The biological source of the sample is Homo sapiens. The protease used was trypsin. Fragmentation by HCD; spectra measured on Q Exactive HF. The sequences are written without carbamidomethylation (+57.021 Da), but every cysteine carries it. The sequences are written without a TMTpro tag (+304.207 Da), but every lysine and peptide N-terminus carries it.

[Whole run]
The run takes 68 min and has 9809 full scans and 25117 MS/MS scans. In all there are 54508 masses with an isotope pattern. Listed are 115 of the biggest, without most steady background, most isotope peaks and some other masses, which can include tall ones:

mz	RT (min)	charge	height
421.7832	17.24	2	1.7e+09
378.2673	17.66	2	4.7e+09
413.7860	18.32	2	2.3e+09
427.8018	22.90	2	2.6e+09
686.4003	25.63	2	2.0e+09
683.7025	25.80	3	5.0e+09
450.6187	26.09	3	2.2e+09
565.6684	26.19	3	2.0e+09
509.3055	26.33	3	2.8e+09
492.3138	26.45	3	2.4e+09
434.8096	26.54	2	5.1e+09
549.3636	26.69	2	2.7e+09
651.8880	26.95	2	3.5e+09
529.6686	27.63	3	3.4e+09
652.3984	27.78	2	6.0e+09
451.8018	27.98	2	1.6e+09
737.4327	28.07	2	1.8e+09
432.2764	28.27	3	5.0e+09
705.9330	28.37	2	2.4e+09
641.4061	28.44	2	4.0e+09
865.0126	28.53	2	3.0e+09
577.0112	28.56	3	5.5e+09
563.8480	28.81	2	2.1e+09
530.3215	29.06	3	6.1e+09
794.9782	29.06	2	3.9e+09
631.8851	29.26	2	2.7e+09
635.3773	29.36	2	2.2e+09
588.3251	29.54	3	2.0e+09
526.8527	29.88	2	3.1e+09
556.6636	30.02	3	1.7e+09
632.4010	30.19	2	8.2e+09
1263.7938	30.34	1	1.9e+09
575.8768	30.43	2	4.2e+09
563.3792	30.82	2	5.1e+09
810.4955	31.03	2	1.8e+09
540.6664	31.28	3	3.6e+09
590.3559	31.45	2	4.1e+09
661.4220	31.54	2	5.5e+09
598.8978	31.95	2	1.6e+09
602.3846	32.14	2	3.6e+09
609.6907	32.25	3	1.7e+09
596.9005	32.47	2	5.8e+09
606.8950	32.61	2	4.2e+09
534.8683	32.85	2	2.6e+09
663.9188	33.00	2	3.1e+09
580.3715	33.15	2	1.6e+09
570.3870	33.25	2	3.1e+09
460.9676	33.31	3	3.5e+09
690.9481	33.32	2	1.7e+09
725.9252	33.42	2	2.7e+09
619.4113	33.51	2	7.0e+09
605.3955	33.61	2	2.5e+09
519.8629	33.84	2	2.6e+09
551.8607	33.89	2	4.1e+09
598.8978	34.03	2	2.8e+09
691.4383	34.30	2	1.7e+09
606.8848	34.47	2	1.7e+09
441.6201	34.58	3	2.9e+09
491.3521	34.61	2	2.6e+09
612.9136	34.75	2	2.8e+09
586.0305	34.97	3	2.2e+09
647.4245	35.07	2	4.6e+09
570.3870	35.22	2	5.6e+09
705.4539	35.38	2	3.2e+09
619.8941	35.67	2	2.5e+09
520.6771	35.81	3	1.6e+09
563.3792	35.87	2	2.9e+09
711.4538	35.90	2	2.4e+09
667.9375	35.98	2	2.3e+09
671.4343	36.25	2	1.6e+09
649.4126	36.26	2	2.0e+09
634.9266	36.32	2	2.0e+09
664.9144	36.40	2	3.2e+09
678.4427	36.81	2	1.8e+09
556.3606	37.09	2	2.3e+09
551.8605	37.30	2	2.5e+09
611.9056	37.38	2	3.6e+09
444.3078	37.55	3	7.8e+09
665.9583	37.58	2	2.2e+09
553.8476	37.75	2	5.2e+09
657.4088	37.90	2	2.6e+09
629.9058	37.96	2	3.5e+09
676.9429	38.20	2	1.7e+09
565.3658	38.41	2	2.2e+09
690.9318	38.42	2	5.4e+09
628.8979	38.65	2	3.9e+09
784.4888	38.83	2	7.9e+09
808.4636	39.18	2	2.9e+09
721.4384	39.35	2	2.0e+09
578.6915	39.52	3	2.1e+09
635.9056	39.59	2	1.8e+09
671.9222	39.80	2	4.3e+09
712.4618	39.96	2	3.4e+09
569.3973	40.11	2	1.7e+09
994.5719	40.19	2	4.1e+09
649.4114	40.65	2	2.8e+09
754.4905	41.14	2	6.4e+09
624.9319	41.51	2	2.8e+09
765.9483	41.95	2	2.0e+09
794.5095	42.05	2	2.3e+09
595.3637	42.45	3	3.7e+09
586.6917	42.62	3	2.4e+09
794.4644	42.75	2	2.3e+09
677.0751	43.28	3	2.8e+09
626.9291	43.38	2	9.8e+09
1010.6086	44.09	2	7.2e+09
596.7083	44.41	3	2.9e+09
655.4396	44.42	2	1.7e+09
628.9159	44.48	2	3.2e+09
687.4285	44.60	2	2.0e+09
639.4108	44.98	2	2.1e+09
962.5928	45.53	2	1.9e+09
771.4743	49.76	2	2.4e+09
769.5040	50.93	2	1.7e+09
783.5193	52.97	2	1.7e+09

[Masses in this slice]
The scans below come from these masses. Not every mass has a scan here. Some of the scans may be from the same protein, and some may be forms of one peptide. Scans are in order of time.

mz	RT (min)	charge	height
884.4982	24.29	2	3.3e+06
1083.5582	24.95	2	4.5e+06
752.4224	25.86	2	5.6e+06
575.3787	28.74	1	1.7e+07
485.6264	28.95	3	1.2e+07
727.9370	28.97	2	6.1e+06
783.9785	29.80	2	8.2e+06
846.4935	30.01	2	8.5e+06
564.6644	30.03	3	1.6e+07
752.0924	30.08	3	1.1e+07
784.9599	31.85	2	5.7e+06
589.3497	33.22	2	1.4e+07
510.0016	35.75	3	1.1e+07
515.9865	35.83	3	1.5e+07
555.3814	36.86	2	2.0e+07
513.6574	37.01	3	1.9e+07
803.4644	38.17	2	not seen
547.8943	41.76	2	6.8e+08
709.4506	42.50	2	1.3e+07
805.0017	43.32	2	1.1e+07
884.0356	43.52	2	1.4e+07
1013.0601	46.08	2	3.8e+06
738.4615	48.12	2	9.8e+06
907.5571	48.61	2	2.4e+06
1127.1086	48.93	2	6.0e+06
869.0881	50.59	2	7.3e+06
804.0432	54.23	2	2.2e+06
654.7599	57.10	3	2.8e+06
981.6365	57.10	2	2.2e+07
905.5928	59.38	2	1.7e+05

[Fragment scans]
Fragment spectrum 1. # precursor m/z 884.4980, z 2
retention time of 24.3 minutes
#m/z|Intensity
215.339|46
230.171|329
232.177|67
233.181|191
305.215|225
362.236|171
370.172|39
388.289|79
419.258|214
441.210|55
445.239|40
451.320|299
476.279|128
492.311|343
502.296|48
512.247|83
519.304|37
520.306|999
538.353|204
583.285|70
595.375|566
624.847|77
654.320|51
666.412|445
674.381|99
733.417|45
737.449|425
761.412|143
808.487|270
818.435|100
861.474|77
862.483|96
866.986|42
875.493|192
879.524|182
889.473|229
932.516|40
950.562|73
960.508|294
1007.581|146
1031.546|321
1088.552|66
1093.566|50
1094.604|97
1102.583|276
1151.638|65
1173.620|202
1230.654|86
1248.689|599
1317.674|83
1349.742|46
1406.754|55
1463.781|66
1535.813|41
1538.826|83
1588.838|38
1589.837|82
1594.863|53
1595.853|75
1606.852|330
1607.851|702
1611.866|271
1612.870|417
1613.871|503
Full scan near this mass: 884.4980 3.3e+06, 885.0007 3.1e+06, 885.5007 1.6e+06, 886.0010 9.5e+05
ID: GGTPGSGAAAAAGSK - secure, 99%
Fragment assignments: 305.215: intact tag, 362.236: b1+, 370.172: int(PGSGA), 419.258: b2+, 441.210: int(PGSGAA), 451.320: y1+, 492.311: a3+, 502.296: b3-H2O+, 520.306: b3+, 538.353: y2+, 595.375: y3+, 624.847: y12++, 666.412: y4+, 674.381: b5+, 733.417: a6+, 737.449: y5+, 761.412: b6+, 808.487: y6+, 818.435: b7+, 861.474: a8+, 875.493: precursor-H2O++, 879.524: y7+, 889.473: b8+, 932.516: a9+, 950.562: y8+, 960.508: b9+, 1007.581: y9+, 1031.546: b10+, 1094.604: y10+, 1102.583: b11+, 1151.638: y11+, 1173.620: b12+, 1248.689: y12+, 1317.674: b14+, 1349.742: y13+, 1406.754: y14+

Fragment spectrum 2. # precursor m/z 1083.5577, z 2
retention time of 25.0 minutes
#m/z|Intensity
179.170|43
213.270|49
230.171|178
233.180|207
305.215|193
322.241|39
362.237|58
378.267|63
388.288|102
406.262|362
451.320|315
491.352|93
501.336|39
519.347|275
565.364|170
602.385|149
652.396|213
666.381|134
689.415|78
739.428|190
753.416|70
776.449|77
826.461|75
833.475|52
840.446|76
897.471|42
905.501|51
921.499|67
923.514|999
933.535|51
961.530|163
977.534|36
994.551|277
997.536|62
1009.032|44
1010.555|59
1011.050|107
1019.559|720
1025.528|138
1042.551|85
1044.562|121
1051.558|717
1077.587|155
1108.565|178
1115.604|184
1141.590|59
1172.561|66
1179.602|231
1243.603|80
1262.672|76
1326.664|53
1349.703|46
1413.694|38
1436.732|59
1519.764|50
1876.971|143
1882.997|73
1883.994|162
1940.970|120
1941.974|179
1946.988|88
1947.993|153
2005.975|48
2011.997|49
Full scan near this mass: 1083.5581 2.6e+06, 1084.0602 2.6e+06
ID: TLM[Oxidation]SSGQM[Oxidation]APSSSNK - secure, 99%
Fragment assignments: 305.215: intact tag, 378.267: a1+, 406.262: b1+, 451.320: y1+, 491.352: a2+, 501.336: b2-H2O+, 519.347: b2+, 565.364: y2+, 602.385: b3-CH4SO+, 652.396: y3+, 666.381: b3+, 689.415: b4-CH4SO+, 739.428: y4+, 753.416: b4+, 776.449: b5-CH4SO+, 826.461: y5+, 833.475: b6-CH4SO+, 840.446: b5+, 897.471: b6+, 905.501: y6-H2O+, 923.514: y6+, 961.530: b7-CH4SO+, 994.551: y7+, 997.536: a7+, 1025.528: b7+, 1051.558: precursor-CH4SO++, 1077.587: y8-CH4SO+, 1108.565: b8-CH4SO+, 1141.590: y8+, 1172.561: b8+, 1179.602: b9-CH4SO+, 1243.603: b9+, 1262.672: y10-CH4SO+, 1326.664: y10+, 1349.703: y11-CH4SO+, 1413.694: y11+, 1436.732: y12-CH4SO+

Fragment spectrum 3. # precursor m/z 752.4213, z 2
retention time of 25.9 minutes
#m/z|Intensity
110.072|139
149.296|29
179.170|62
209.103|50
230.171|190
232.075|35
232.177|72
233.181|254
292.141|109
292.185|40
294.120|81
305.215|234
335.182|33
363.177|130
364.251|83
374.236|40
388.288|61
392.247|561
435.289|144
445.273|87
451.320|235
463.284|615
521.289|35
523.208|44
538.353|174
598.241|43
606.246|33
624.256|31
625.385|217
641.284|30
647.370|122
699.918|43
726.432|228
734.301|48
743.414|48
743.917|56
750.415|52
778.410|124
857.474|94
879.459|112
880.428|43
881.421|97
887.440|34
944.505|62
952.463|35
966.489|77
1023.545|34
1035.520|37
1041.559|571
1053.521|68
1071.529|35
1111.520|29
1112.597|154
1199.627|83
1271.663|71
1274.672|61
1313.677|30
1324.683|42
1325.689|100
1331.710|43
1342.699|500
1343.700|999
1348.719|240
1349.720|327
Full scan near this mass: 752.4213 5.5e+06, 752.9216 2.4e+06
ID: SAPSMTSSK - secure, 99%
Fragment assignments: 305.215: intact tag, 364.251: a1+, 392.247: b1+, 435.289: a2+, 445.273: b2-H2O+, 451.320: y1+, 463.284: b2+, 538.353: y2+, 625.385: y3+, 647.370: b4+, 726.432: y4+, 743.414: precursor-H2O++, 743.917: precursor-H2O++ iso1, 750.415: a5+, 778.410: b5+, 857.474: y5+, 879.459: b6+, 944.505: y6+, 966.489: b7+, 1023.545: y7-H2O+, 1035.520: b8-H2O+, 1041.559: y7+, 1053.521: b8+, 1112.597: y8+

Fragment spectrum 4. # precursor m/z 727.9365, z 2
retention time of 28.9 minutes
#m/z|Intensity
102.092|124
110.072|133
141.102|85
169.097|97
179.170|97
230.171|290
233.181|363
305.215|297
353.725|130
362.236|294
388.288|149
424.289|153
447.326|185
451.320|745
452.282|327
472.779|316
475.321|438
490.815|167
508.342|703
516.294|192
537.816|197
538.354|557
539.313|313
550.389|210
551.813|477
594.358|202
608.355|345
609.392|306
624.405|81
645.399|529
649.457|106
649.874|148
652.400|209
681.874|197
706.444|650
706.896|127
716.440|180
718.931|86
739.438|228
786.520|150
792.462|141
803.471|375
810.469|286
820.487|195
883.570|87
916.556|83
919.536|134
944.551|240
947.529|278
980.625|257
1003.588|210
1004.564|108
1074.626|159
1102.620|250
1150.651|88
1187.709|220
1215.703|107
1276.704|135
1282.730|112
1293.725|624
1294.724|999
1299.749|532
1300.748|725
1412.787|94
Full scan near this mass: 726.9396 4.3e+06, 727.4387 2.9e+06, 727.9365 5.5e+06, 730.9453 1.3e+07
ID: FSISAHGK - secure, 99%
Fragment assignments: 110.072: immonium H, 305.215: intact tag, 424.289: a1+, 451.320: y1+, 452.282: b1+, 508.342: y2+, 539.313: b2+, 624.405: a3+, 645.399: y3+, 652.400: b3+, 716.440: y4+, 718.931: precursor-H2O++, 739.438: b4+, 792.462: b5-H2O+, 803.471: y5+, 810.469: b5+, 916.556: y6+, 919.536: a6+, 947.529: b6+, 1003.588: y7+

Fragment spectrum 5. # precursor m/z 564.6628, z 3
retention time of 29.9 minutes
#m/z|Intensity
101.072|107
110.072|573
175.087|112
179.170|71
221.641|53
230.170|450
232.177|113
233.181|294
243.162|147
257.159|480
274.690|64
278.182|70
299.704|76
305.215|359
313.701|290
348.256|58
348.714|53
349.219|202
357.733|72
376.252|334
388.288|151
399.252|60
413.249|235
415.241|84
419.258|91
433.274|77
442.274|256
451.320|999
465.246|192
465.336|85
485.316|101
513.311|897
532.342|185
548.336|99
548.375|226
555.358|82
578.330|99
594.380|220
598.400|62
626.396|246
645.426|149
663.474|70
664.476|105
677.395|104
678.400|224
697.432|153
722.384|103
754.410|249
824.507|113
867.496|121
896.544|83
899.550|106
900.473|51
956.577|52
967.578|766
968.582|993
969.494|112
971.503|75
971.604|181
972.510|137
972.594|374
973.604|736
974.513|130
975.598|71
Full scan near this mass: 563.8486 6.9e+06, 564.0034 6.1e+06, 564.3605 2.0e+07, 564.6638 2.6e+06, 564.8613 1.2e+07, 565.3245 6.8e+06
ID: AHIAQLCE[Methyl]K - probable, 90%
Fragment assignments: 101.072: immonium Q, 110.072: immonium H, 257.159: b2++, 305.215: intact tag, 313.701: b3++, 348.256: a1+, 349.219: b4++, 376.252: b1+, 413.249: b5++, 451.320: y1+, 485.316: a2+, 513.311: b2+, 594.380: y2+, 598.400: a3+, 626.396: b3+, 697.432: b4+, 754.410: y3+, 867.496: y4+

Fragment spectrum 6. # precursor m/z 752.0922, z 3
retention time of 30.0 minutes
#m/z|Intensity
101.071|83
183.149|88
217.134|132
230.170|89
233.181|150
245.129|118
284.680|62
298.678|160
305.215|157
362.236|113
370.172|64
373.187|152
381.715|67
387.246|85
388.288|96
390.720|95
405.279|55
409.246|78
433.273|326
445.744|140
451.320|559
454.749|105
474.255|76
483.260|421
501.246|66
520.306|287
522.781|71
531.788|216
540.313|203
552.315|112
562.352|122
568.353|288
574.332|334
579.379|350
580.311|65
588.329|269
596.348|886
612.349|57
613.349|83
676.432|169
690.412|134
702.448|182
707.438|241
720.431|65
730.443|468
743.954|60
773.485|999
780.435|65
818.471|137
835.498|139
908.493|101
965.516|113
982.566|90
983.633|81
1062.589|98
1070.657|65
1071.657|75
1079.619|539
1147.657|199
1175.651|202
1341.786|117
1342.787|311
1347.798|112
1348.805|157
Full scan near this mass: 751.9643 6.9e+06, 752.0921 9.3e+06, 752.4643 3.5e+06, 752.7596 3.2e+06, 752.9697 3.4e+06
ID: GPHPSQGPIPFQQQK - secure, 99%
Fragment assignments: 101.071: immonium Q, 217.134: int(PF-CO), 245.129: int(PF), 298.678: b3++, 305.215: intact tag, 362.236: b1+, 370.172: int(PSQG), 373.187: int(PFQ), 381.715: b5-H2O++, 390.720: b5++, 445.744: b6-H2O++, 451.320: y1+, 454.749: b6++, 474.255: b7-H2O++, 483.260: b7++, 501.246: int(PFQQ), 522.781: b8-H2O++, 531.788: b8++, 540.313: y6++, 562.352: y2-NH3+, 568.353: a3+, 579.379: y2+, 580.311: int(PSQGPI), 588.329: b9++, 596.348: b3+, 690.412: y3-NH3+, 707.438: y3+, 780.435: b5+, 818.471: y4-NH3+, 835.498: y4+, 908.493: b6+, 965.516: b7+, 982.566: y5+, 1062.589: y6-NH3+, 1079.619: y6+, 1147.657: a9+, 1175.651: b9+

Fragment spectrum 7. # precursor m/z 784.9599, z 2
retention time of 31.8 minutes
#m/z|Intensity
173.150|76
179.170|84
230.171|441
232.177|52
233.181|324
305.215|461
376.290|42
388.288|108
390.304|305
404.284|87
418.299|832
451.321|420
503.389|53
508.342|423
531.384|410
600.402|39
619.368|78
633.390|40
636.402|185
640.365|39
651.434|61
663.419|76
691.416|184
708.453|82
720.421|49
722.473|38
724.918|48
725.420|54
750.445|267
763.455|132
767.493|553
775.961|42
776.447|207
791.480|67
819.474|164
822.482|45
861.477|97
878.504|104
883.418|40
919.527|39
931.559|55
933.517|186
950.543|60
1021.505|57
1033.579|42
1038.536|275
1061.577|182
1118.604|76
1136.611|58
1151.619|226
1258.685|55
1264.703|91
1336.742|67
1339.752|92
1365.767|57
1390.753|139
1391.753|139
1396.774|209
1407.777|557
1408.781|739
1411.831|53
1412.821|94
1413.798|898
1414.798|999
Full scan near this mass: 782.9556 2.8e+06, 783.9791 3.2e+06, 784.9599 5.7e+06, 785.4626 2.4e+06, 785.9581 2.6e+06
ID: LLCQNQGK - secure, 99%
Fragment assignments: 305.215: intact tag, 390.304: a1+, 418.299: b1+, 451.321: y1+, 503.389: a2+, 508.342: y2+, 531.384: b2+, 636.402: y3+, 663.419: a3+, 691.416: b3+, 750.445: y4+, 775.961: precursor-H2O++, 776.447: precursor-NH3++, 791.480: a4+, 819.474: b4+, 861.477: y5-NH3+, 878.504: y5+, 933.517: b5+, 1021.505: y6-NH3+, 1033.579: a6+, 1038.536: y6+, 1061.577: b6+, 1118.604: b7+, 1151.619: y7+

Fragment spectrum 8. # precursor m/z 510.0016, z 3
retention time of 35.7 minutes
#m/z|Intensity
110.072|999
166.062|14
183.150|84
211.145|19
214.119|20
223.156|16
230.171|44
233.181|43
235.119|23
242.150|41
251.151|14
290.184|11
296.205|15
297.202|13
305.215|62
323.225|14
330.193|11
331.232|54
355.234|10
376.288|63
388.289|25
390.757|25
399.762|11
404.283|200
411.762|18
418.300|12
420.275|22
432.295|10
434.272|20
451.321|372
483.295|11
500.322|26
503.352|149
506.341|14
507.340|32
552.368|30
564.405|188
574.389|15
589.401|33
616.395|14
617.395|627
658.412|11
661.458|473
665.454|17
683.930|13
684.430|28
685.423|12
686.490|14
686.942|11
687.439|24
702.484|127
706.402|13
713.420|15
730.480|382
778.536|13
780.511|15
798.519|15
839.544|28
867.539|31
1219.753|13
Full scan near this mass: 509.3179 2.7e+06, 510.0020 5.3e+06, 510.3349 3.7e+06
ID: VVNLHPLK - secure, 99%
Fragment assignments: 110.072: immonium H, 183.150: int(PL-CO), 211.145: int(PL), 214.119: int(VN), 223.156: int(LH-CO), 235.119: int(HP), 251.151: int(LH), 305.215: intact tag, 331.232: y3++, 376.288: a1+, 399.762: y4++, 404.283: b1+, 434.272: b5++, 451.321: y1+, 503.352: b2+, 564.405: y2+, 589.401: a3+, 617.395: b3+, 661.458: y3+, 702.484: a4+, 730.480: b4+, 780.511: y4-H2O+, 798.519: y4+, 839.544: a5+, 867.539: b5+

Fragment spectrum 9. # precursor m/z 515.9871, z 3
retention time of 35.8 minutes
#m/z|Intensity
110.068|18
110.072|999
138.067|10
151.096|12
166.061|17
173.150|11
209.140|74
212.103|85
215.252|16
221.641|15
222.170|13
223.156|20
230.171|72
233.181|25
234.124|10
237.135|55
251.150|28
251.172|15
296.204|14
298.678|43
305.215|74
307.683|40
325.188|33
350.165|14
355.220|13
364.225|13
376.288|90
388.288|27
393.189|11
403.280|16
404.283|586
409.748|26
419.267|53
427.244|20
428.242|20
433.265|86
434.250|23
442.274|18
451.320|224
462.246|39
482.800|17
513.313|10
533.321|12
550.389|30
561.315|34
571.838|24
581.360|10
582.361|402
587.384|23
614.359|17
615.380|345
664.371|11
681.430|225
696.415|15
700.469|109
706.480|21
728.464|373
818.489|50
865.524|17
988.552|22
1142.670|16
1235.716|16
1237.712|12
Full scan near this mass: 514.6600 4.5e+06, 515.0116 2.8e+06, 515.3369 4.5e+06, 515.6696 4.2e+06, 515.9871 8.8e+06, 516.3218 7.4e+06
ID: VPNLHVMK - secure, 99%
Fragment assignments: 110.072: immonium H, 209.140: int(HV-CO), 212.103: int(PN), 223.156: int(LH-CO), 237.135: int(HV), 251.150: int(LH), 305.215: intact tag, 325.188: int(PNL), 376.288: a1+, 404.283: b1+, 409.748: y4++, 433.265: b5++, 451.320: y1+, 462.246: int(PNLH), 482.800: b6++, 561.315: int(PNLHV), 571.838: y7++, 582.361: y2+, 587.384: a3+, 615.380: b3+, 681.430: y3+, 700.469: a4+, 728.464: b4+, 818.489: y4+, 865.524: b5+, 1142.670: y7+

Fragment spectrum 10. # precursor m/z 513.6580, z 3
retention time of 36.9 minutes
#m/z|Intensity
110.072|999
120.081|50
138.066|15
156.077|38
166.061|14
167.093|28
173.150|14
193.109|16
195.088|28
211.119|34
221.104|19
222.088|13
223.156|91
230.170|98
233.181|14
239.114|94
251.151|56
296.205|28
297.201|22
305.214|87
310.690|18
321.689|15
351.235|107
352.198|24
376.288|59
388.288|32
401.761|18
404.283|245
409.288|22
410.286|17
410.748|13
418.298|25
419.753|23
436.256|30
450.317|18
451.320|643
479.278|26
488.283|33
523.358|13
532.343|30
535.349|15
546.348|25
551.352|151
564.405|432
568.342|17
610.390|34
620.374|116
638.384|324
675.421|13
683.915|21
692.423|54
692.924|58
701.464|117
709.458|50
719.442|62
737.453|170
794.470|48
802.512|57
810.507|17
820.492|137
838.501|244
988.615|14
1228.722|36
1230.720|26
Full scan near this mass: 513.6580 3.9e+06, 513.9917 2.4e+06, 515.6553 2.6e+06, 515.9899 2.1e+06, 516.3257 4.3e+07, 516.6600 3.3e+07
ID: VFSVTHIK - secure, 99%
Fragment assignments: 110.072: immonium H, 120.081: immonium F, 211.119: int(TH-CO), 221.104: int(TH-H2O), 223.156: int(HI-CO), 239.114: int(TH), 251.151: int(HI), 305.214: intact tag, 351.235: y3++, 352.198: int(THI), 376.288: a1+, 401.761: y4++, 404.283: b1+, 451.320: y1+, 479.278: b6-H2O++, 488.283: b6++, 523.358: a2+, 551.352: b2+, 564.405: y2+, 568.342: y7++, 610.390: a3+, 620.374: b3-H2O+, 638.384: b3+, 701.464: y3+, 709.458: a4+, 719.442: b4-H2O+, 737.453: b4+, 802.512: y4+, 810.507: a5+, 820.492: b5-H2O+, 838.501: b5+, 988.615: y6+

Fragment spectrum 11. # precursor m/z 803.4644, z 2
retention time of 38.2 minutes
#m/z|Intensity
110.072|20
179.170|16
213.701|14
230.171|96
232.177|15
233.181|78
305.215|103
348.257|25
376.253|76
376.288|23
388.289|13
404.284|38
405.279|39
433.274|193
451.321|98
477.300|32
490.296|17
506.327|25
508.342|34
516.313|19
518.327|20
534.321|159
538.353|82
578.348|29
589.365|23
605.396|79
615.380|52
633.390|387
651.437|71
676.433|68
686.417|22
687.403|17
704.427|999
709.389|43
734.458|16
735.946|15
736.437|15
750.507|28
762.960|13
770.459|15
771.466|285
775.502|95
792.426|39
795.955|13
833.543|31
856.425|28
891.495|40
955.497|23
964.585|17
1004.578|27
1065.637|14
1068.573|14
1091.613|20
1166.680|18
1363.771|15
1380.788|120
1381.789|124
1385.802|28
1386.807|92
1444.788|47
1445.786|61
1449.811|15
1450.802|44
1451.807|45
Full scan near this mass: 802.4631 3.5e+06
ID: ATTMM[Oxidation]VLSK - probable, 85% / none of these - outside chance, 15%
Fragment assignments: 305.215: intact tag, 348.257: a1+, 376.253: b1+, 451.321: y1+, 477.300: b2+, 538.353: y2+, 578.348: b3+, 651.437: y3+, 709.389: b4+, 750.507: y4+, 771.466: precursor-CH4SO++, 792.426: b5-CH4SO+, 833.543: y5-CH4SO+, 856.425: b5+, 891.495: b6-CH4SO+, 955.497: b6+, 964.585: y6-CH4SO+, 1004.578: b7-CH4SO+, 1065.637: y7-CH4SO+, 1068.573: b7+, 1091.613: b8-CH4SO+, 1166.680: y8-CH4SO+

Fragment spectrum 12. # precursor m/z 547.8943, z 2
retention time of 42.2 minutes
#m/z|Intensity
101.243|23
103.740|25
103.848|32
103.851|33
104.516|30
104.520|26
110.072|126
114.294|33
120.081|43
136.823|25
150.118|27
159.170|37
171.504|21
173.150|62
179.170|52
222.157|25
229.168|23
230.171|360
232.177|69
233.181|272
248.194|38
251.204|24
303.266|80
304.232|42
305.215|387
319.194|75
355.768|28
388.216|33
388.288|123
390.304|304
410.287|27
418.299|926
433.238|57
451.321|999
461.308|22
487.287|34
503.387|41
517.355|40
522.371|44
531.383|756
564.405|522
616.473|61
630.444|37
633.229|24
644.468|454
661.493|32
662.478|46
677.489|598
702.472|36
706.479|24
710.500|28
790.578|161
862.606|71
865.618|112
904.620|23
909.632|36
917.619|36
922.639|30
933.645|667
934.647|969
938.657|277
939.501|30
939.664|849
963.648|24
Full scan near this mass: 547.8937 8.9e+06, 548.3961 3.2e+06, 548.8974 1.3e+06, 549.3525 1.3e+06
ID: unknown

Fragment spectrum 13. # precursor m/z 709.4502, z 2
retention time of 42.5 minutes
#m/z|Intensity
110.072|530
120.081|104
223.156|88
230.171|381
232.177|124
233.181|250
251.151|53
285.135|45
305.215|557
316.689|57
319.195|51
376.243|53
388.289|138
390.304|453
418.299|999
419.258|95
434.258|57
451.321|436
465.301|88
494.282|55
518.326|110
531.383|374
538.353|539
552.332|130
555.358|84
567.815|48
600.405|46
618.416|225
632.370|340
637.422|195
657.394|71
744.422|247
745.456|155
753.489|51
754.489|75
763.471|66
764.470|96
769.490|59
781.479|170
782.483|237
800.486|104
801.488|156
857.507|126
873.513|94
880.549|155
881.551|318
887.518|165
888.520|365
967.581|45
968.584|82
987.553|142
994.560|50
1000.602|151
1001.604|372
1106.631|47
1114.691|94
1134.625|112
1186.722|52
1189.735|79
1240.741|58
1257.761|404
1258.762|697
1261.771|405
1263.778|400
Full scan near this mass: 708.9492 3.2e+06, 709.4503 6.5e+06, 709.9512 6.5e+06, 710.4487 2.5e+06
ID: IISYVSK - secure, 99%
Fragment assignments: 305.215: intact tag, 390.304: a1+, 418.299: b1+, 451.321: y1+, 531.383: b2+, 538.353: y2+, 600.405: b3-H2O+, 618.416: b3+, 637.422: y3+, 753.489: a4+, 763.471: b4-H2O+, 781.479: b4+, 800.486: y4+, 880.549: b5+, 887.518: y5+, 967.581: b6+, 1000.602: y6+

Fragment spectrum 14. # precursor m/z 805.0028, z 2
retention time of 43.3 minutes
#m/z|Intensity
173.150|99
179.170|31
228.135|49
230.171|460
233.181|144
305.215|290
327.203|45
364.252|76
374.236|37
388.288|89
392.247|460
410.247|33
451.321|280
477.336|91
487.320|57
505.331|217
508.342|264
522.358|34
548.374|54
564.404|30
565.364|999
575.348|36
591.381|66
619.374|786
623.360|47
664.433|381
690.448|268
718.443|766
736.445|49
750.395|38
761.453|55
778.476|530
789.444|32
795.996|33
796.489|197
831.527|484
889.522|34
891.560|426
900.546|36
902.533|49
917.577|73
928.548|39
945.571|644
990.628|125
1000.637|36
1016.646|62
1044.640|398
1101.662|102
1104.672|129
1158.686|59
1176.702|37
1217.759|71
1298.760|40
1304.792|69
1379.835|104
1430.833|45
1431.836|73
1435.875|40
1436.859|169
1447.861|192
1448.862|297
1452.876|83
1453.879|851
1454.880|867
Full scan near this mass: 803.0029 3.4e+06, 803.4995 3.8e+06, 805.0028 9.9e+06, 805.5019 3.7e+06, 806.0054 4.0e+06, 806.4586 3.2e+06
ID: SLNVLNVGGK - secure, 99%
Fragment assignments: 228.135: int(LN), 305.215: intact tag, 327.203: int(LNV), 364.252: a1+, 392.247: b1+, 451.321: y1+, 477.336: a2+, 487.320: b2-H2O+, 505.331: b2+, 508.342: y2+, 565.364: y3+, 591.381: a3+, 619.374: b3+, 664.433: y4+, 690.448: a4+, 718.443: b4+, 761.453: y5-NH3+, 778.476: y5+, 795.996: precursor-H2O++, 796.489: precursor-NH3++, 831.527: b5+, 891.560: y6+, 917.577: a6+, 928.548: b6-NH3+, 945.571: b6+, 990.628: y7+, 1016.646: a7+, 1044.640: b7+, 1101.662: b8+, 1104.672: y8+, 1158.686: b9+, 1217.759: y9+

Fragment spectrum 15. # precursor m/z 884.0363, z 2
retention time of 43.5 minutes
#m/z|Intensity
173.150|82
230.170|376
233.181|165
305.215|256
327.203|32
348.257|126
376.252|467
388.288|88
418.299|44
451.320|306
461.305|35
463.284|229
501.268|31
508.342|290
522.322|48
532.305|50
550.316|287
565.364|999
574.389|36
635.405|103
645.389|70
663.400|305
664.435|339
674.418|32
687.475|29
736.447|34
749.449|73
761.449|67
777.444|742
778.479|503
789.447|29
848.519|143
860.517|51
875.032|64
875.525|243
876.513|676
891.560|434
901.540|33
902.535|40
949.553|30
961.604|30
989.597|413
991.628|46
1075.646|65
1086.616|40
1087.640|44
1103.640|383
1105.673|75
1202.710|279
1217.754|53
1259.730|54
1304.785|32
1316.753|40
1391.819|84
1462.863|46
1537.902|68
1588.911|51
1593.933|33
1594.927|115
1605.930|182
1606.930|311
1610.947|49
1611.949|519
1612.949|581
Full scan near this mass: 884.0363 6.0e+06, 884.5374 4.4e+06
Relative to scan 14, this peptide measures about 158.07 Da heavier. Recurring here: scan 14's y1+, y2+, y3+, y4+, y5+, y6+ and y9+. Shifted by that mass: that scan's b1+ to 550.316 (b3+ here), b2+ to 663.400 (b4+ here), b3+ to 777.444 (b5+ here), b4+ to 876.513 (b6+ here), b5+ to 989.597 (b7+ here).
ID: ASSLNVLNVGGK - secure, 99%
Fragment assignments: 305.215: intact tag, 327.203: int(LNV), 348.257: a1+, 376.252: b1+, 451.320: y1+, 463.284: b2+, 508.342: y2+, 522.322: a3+, 532.305: b3-H2O+, 550.316: b3+, 565.364: y3+, 635.405: a4+, 645.389: b4-H2O+, 663.400: b4+, 664.435: y4+, 749.449: a5+, 761.449: y5-NH3+, 777.444: b5+, 778.479: y5+, 848.519: a6+, 875.032: precursor-H2O++, 875.525: precursor-NH3++, 876.513: b6+, 891.560: y6+, 961.604: a7+, 989.597: b7+, 1075.646: a8+, 1086.616: b8-NH3+, 1087.640: y8-NH3+, 1103.640: b8+, 1202.710: b9+, 1217.754: y9+, 1259.730: b10+, 1304.785: y10+, 1316.753: b11+, 1391.819: y11+

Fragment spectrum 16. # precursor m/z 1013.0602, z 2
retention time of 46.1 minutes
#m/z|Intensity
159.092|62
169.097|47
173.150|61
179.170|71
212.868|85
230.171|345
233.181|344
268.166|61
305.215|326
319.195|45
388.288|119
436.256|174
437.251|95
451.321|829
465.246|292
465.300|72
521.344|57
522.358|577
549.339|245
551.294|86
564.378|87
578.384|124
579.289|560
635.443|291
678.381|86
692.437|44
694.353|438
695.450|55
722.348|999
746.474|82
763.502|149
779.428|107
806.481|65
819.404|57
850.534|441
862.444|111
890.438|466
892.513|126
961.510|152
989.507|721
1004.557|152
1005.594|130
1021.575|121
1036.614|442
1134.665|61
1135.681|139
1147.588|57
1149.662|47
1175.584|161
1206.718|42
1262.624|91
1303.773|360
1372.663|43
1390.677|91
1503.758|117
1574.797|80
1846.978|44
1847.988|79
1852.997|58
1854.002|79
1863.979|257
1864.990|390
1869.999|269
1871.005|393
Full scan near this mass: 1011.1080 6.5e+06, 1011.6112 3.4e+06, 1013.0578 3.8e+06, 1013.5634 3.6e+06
ID: CNE[Methyl]PAVWSQLAK - probable, 90%
Fragment assignments: 159.092: immonium W, 169.097: int(PA), 268.166: int(PAV), 305.215: intact tag, 437.251: a1+, 451.321: y1+, 465.246: b1+, 522.358: y2+, 551.294: a2+, 579.289: b2+, 635.443: y3+, 694.353: a3+, 722.348: b3+, 746.474: y4-NH3+, 763.502: y4+, 819.404: b4+, 850.534: y5+, 862.444: a5+, 890.438: b5+, 961.510: a6+, 989.507: b6+, 1036.614: y6+, 1135.681: y7+, 1147.588: a7+, 1175.584: b7+, 1206.718: y8+, 1262.624: b8+, 1303.773: y9+, 1372.663: b9-H2O+, 1390.677: b9+, 1503.758: b10+, 1574.797: b11+

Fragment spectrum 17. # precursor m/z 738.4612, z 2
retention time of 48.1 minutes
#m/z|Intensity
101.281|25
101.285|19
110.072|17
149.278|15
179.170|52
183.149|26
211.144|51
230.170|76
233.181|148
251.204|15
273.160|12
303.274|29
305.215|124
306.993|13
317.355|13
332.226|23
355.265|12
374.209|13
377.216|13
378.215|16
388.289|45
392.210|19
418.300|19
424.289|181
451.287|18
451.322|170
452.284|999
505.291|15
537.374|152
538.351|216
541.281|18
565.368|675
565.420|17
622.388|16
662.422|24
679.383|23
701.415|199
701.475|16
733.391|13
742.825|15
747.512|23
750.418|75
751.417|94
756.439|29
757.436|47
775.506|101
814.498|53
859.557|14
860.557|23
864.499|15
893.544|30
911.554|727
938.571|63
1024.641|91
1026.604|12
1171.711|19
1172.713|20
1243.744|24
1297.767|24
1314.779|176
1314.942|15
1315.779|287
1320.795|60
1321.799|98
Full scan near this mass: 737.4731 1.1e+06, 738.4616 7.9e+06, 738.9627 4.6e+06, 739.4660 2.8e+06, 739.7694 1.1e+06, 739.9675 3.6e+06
ID: FIPLYSK - secure, 99%
Fragment assignments: 183.149: int(IP-CO), 211.144: int(IP), 305.215: intact tag, 374.209: int(PLY), 424.289: a1+, 451.322: y1+, 452.284: b1+, 537.374: a2+, 538.351: y2+, 565.368: b2+, 662.422: b3+, 701.415: y3+, 747.512: a4+, 775.506: b4+, 814.498: y4+, 893.544: y5-H2O+, 911.554: y5+, 938.571: b5+, 1024.641: y6+

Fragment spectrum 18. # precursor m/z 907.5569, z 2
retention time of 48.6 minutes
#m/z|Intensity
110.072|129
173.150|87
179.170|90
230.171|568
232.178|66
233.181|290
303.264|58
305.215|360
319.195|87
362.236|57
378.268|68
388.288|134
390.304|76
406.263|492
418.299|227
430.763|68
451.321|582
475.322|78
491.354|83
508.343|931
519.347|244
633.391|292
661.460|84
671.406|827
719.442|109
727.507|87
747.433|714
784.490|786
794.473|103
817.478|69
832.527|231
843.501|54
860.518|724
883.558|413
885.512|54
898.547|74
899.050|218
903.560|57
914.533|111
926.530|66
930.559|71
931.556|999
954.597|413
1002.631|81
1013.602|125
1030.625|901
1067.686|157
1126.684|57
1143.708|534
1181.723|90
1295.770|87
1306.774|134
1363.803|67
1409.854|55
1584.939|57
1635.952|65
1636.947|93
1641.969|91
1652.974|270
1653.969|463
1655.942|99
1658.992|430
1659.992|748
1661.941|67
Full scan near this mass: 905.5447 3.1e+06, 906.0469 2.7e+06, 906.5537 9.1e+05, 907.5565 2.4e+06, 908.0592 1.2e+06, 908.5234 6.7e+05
ID: TLNNLAVLYGK - secure, 99%
Fragment assignments: 305.215: intact tag, 378.268: a1+, 406.263: b1+, 451.321: y1+, 491.354: a2+, 508.343: y2+, 519.347: b2+, 633.391: b3+, 671.406: y3+, 719.442: a4+, 747.433: b4+, 784.490: y4+, 832.527: a5+, 860.518: b5+, 883.558: y5+, 898.547: precursor-H2O++, 899.050: precursor-NH3++, 903.560: a6+, 914.533: b6-NH3+, 931.556: b6+, 954.597: y6+, 1002.631: a7+, 1013.602: b7-NH3+, 1030.625: b7+, 1067.686: y7+, 1126.684: b8-NH3+, 1143.708: b8+, 1181.723: y8+, 1295.770: y9+, 1306.774: b9+, 1363.803: b10+

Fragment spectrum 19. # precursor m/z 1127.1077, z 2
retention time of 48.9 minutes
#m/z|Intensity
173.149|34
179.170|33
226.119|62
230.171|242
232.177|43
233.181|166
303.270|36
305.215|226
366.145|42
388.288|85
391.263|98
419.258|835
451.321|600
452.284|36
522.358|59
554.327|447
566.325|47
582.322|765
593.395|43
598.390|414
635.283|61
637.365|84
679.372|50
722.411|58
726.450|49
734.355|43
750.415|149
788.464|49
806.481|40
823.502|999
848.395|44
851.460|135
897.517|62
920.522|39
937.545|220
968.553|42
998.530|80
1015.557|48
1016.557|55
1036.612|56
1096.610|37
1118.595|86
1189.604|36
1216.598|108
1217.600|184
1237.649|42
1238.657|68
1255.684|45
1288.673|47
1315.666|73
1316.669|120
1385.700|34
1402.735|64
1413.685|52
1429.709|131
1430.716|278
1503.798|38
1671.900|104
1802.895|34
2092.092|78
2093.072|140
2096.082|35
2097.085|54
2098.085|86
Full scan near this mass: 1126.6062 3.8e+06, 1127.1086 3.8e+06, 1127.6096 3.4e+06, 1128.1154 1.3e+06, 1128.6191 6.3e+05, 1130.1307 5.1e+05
ID: FNALFAQGNYSE[Methyl]AAK - favoured, 80% / none of these - outside chance, 20%
Fragment assignments: 305.215: intact tag, 451.321: y1+, 452.284: b1+, 522.358: y2+, 566.325: b2+, 593.395: y3+, 637.365: b3+, 897.517: b5+, 968.553: b6+, 1096.610: b7+, 1118.595: precursor-NH3++, 1802.895: b14+

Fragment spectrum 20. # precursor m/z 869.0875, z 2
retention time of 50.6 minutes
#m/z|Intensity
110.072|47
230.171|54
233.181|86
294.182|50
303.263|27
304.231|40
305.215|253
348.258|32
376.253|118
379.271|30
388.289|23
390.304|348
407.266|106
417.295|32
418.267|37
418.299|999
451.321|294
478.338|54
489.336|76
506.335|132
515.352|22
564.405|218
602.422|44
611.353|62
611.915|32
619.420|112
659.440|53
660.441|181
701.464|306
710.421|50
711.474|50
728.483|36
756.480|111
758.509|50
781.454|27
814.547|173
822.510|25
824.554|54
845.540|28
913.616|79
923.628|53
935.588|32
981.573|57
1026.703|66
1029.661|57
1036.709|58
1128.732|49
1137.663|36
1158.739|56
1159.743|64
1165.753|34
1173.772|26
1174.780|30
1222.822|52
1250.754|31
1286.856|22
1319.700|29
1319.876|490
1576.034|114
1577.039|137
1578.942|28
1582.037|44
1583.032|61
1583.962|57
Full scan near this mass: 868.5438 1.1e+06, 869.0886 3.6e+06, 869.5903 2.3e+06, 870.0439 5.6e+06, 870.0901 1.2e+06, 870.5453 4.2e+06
ID: LPPVLVLHLK - secure, 99%
Fragment assignments: 110.072: immonium H, 294.182: int(PPV), 305.215: intact tag, 390.304: a1+, 407.266: int(PPVL), 418.299: b1+, 451.321: y1+, 506.335: int(PPVLV), 515.352: b2+, 564.405: y2+, 611.915: y8++, 619.420: int(PPVLVL), 660.441: y9++, 701.464: y3+, 711.474: b4+, 814.547: y4+, 824.554: b5+, 913.616: y5+, 923.628: b6+, 1026.703: y6+, 1036.709: b7+, 1173.772: b8+, 1174.780: b8+ iso1, 1222.822: y8+, 1286.856: b9+, 1319.876: y9+

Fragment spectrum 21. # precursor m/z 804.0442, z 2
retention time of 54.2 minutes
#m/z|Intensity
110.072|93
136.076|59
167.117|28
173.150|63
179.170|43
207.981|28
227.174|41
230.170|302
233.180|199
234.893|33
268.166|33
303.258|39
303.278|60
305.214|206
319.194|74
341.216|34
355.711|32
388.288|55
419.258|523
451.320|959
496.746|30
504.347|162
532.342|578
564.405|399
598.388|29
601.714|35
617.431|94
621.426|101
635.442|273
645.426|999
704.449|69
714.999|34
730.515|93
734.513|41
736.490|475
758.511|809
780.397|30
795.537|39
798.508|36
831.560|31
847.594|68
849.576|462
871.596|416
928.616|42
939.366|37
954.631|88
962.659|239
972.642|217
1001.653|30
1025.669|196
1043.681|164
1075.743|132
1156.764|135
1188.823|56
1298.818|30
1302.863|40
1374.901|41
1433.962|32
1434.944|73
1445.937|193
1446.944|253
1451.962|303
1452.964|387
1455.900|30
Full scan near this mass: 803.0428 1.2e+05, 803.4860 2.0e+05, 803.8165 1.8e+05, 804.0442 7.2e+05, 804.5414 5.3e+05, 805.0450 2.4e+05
ID: NLLILTAIK - secure, 99%
Fragment assignments: 227.174: int(LL), 305.214: intact tag, 419.258: b1+, 451.320: y1+, 504.347: a2+, 532.342: b2+, 564.405: y2+, 617.431: a3+, 635.442: y3+, 645.426: b3+, 730.515: a4+, 736.490: y4+, 758.511: b4+, 795.537: precursor-NH3++, 831.560: y5-H2O+, 849.576: y5+, 871.596: b5+, 954.631: b6-H2O+, 962.659: y6+, 972.642: b6+, 1025.669: b7-H2O+, 1043.681: b7+, 1075.743: y7+, 1156.764: b8+, 1188.823: y8+

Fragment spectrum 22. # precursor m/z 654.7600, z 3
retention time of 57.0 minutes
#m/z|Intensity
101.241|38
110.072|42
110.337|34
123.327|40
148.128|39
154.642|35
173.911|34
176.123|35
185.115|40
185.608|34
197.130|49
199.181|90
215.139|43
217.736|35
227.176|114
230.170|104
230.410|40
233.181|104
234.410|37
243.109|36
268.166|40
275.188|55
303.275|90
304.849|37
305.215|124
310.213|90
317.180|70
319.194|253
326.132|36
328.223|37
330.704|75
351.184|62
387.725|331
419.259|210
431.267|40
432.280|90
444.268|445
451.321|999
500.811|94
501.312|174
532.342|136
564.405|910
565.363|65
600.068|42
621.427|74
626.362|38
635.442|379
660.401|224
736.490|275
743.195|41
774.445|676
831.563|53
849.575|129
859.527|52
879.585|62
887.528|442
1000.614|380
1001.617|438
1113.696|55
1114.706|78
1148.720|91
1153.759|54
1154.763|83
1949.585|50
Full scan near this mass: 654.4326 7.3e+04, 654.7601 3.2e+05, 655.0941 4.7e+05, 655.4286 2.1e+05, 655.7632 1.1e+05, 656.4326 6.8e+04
Relative to scan 21, the neutral mass is about 355.18 Da heavier. The peaks in common include scan 21's b1+, b2+, y1+, y2+, y3+, y4+ and y5+. Shifted by that mass: that scan's b3+ to 1000.614 (b6+ here), b4+ to 1113.696 (b7+ here).
ID: NLQNLLILTAIK - secure, 99%
Fragment assignments: 197.130: int(LT-H2O), 199.181: int(LL-CO), 215.139: int(LT), 227.176: int(LL), 243.109: int(QN), 305.215: intact tag, 310.213: int(ILT-H2O), 328.223: int(ILT), 419.259: b1+, 451.321: y1+, 532.342: b2+, 564.405: y2+, 635.442: y3+, 660.401: b3+, 736.490: y4+, 774.445: b4+, 831.563: y5-H2O+, 849.575: y5+, 887.528: b5+, 1000.614: b6+, 1001.617: b6+ iso1, 1113.696: b7+

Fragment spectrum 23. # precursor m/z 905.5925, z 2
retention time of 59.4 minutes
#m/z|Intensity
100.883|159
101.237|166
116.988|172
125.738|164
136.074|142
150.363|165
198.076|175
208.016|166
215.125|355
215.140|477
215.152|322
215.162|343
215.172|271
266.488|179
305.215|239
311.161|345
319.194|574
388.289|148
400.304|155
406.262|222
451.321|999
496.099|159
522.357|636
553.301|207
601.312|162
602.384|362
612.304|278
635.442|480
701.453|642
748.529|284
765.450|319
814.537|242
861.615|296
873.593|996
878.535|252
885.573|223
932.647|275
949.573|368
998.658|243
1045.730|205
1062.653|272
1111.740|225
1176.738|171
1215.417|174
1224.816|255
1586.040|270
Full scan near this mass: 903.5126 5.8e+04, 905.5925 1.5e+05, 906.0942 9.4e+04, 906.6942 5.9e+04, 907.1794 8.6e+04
ID: TM[Oxidation]LVLALLLAK - secure, 99%
Fragment assignments: 305.215: intact tag, 406.262: b1+, 451.321: y1+, 522.357: y2+, 553.301: b2+, 602.384: b3-CH4SO+, 635.442: y3+, 701.453: b4-CH4SO+, 748.529: y4+, 765.450: b4+, 814.537: b5-CH4SO+, 861.615: y5+, 873.593: precursor-CH4SO++, 878.535: b5+, 885.573: b6-CH4SO+, 932.647: y6+, 949.573: b6+, 998.658: b7-CH4SO+, 1045.730: y7+, 1062.653: b7+, 1111.740: b8-CH4SO+

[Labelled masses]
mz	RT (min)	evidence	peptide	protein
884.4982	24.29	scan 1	GGTPGSGAAAAAGSK	ARID1A
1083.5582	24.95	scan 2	TLM[Oxidation]SSGQM[Oxidation]APSSSNK	ECPAS
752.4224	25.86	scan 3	SAPSMTSSK	ARID1A
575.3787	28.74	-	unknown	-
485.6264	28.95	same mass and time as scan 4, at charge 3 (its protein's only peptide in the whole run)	FSISAHGK	ABCF1 (rests on one peptide)
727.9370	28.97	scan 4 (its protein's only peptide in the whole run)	FSISAHGK	ABCF1 (rests on one peptide)
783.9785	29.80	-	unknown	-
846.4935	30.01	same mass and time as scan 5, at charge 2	AHIAQLCE[Methyl]K	CLTC (or a close relative)
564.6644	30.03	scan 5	AHIAQLCE[Methyl]K	CLTC (or a close relative)
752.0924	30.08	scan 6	GPHPSQGPIPFQQQK	WDR33
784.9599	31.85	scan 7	LLCQNQGK	KLC1 (or a close relative)
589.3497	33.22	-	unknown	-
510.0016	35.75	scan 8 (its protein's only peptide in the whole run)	VVNLHPLK	GTF3C1 (rests on one peptide)
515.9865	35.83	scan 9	VPNLHVMK	RPS10 (or a close relative)
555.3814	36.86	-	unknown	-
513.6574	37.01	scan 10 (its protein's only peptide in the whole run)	VFSVTHIK	SV2A (rests on one peptide)
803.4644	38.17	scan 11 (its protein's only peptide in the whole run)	ATTMM[Oxidation]VLSK	NARS2 (rests on one peptide)
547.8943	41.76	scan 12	unknown	-
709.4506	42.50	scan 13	IISYVSK	FAHD1
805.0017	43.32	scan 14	SLNVLNVGGK	KLC1 (or a close relative)
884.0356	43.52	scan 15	ASSLNVLNVGGK	KLC1 (or a close relative)
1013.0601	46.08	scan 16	CNE[Methyl]PAVWSQLAK	CLTC
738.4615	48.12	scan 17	FIPLYSK	USP10
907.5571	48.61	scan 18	TLNNLAVLYGK	KLC1 (or a close relative)
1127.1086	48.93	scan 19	FNALFAQGNYSE[Methyl]AAK (uncertain)	CLTC, if the peptide is right
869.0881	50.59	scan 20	LPPVLVLHLK	USP10
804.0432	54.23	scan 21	NLLILTAIK	CLTC (or a close relative)
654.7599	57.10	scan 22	NLQNLLILTAIK	CLTC (or a close relative)
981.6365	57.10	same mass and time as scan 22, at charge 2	NLQNLLILTAIK	CLTC (or a close relative)
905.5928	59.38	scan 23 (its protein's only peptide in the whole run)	TM[Oxidation]LVLALLLAK	BID (rests on one peptide)

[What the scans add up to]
- Scans 1 and 3: 2 peptides of AT-rich interactive domain-containing protein 1A (ARID1A, O14497). These scans cover residues 236-250 and 614-622 of its 2285 residues.
- Scans 5, 16, 21 and 22: 4 peptides of Clathrin heavy chain 1 (CLTC, Q00610). These scans cover residues 611-619, 1023-1034 and 1102-1113 of its 1675 residues. 3 of the peptides could also come from a close relative. Scan 19 may belong here too.
- Scans 7, 14, 15 and 18: 4 peptides of Isoform J of Kinesin light chain 1 (KLC1, Q07866-4). These scans cover residues 299-309, 347-354 and 598-609 of its 637 residues. Each could also come from a close relative.
- Scans 17 and 20: 2 peptides of Ubiquitin carboxyl-terminal hydrolase 10 (USP10, Q14694). These scans cover residues 445-451 and 678-687 of its 798 residues.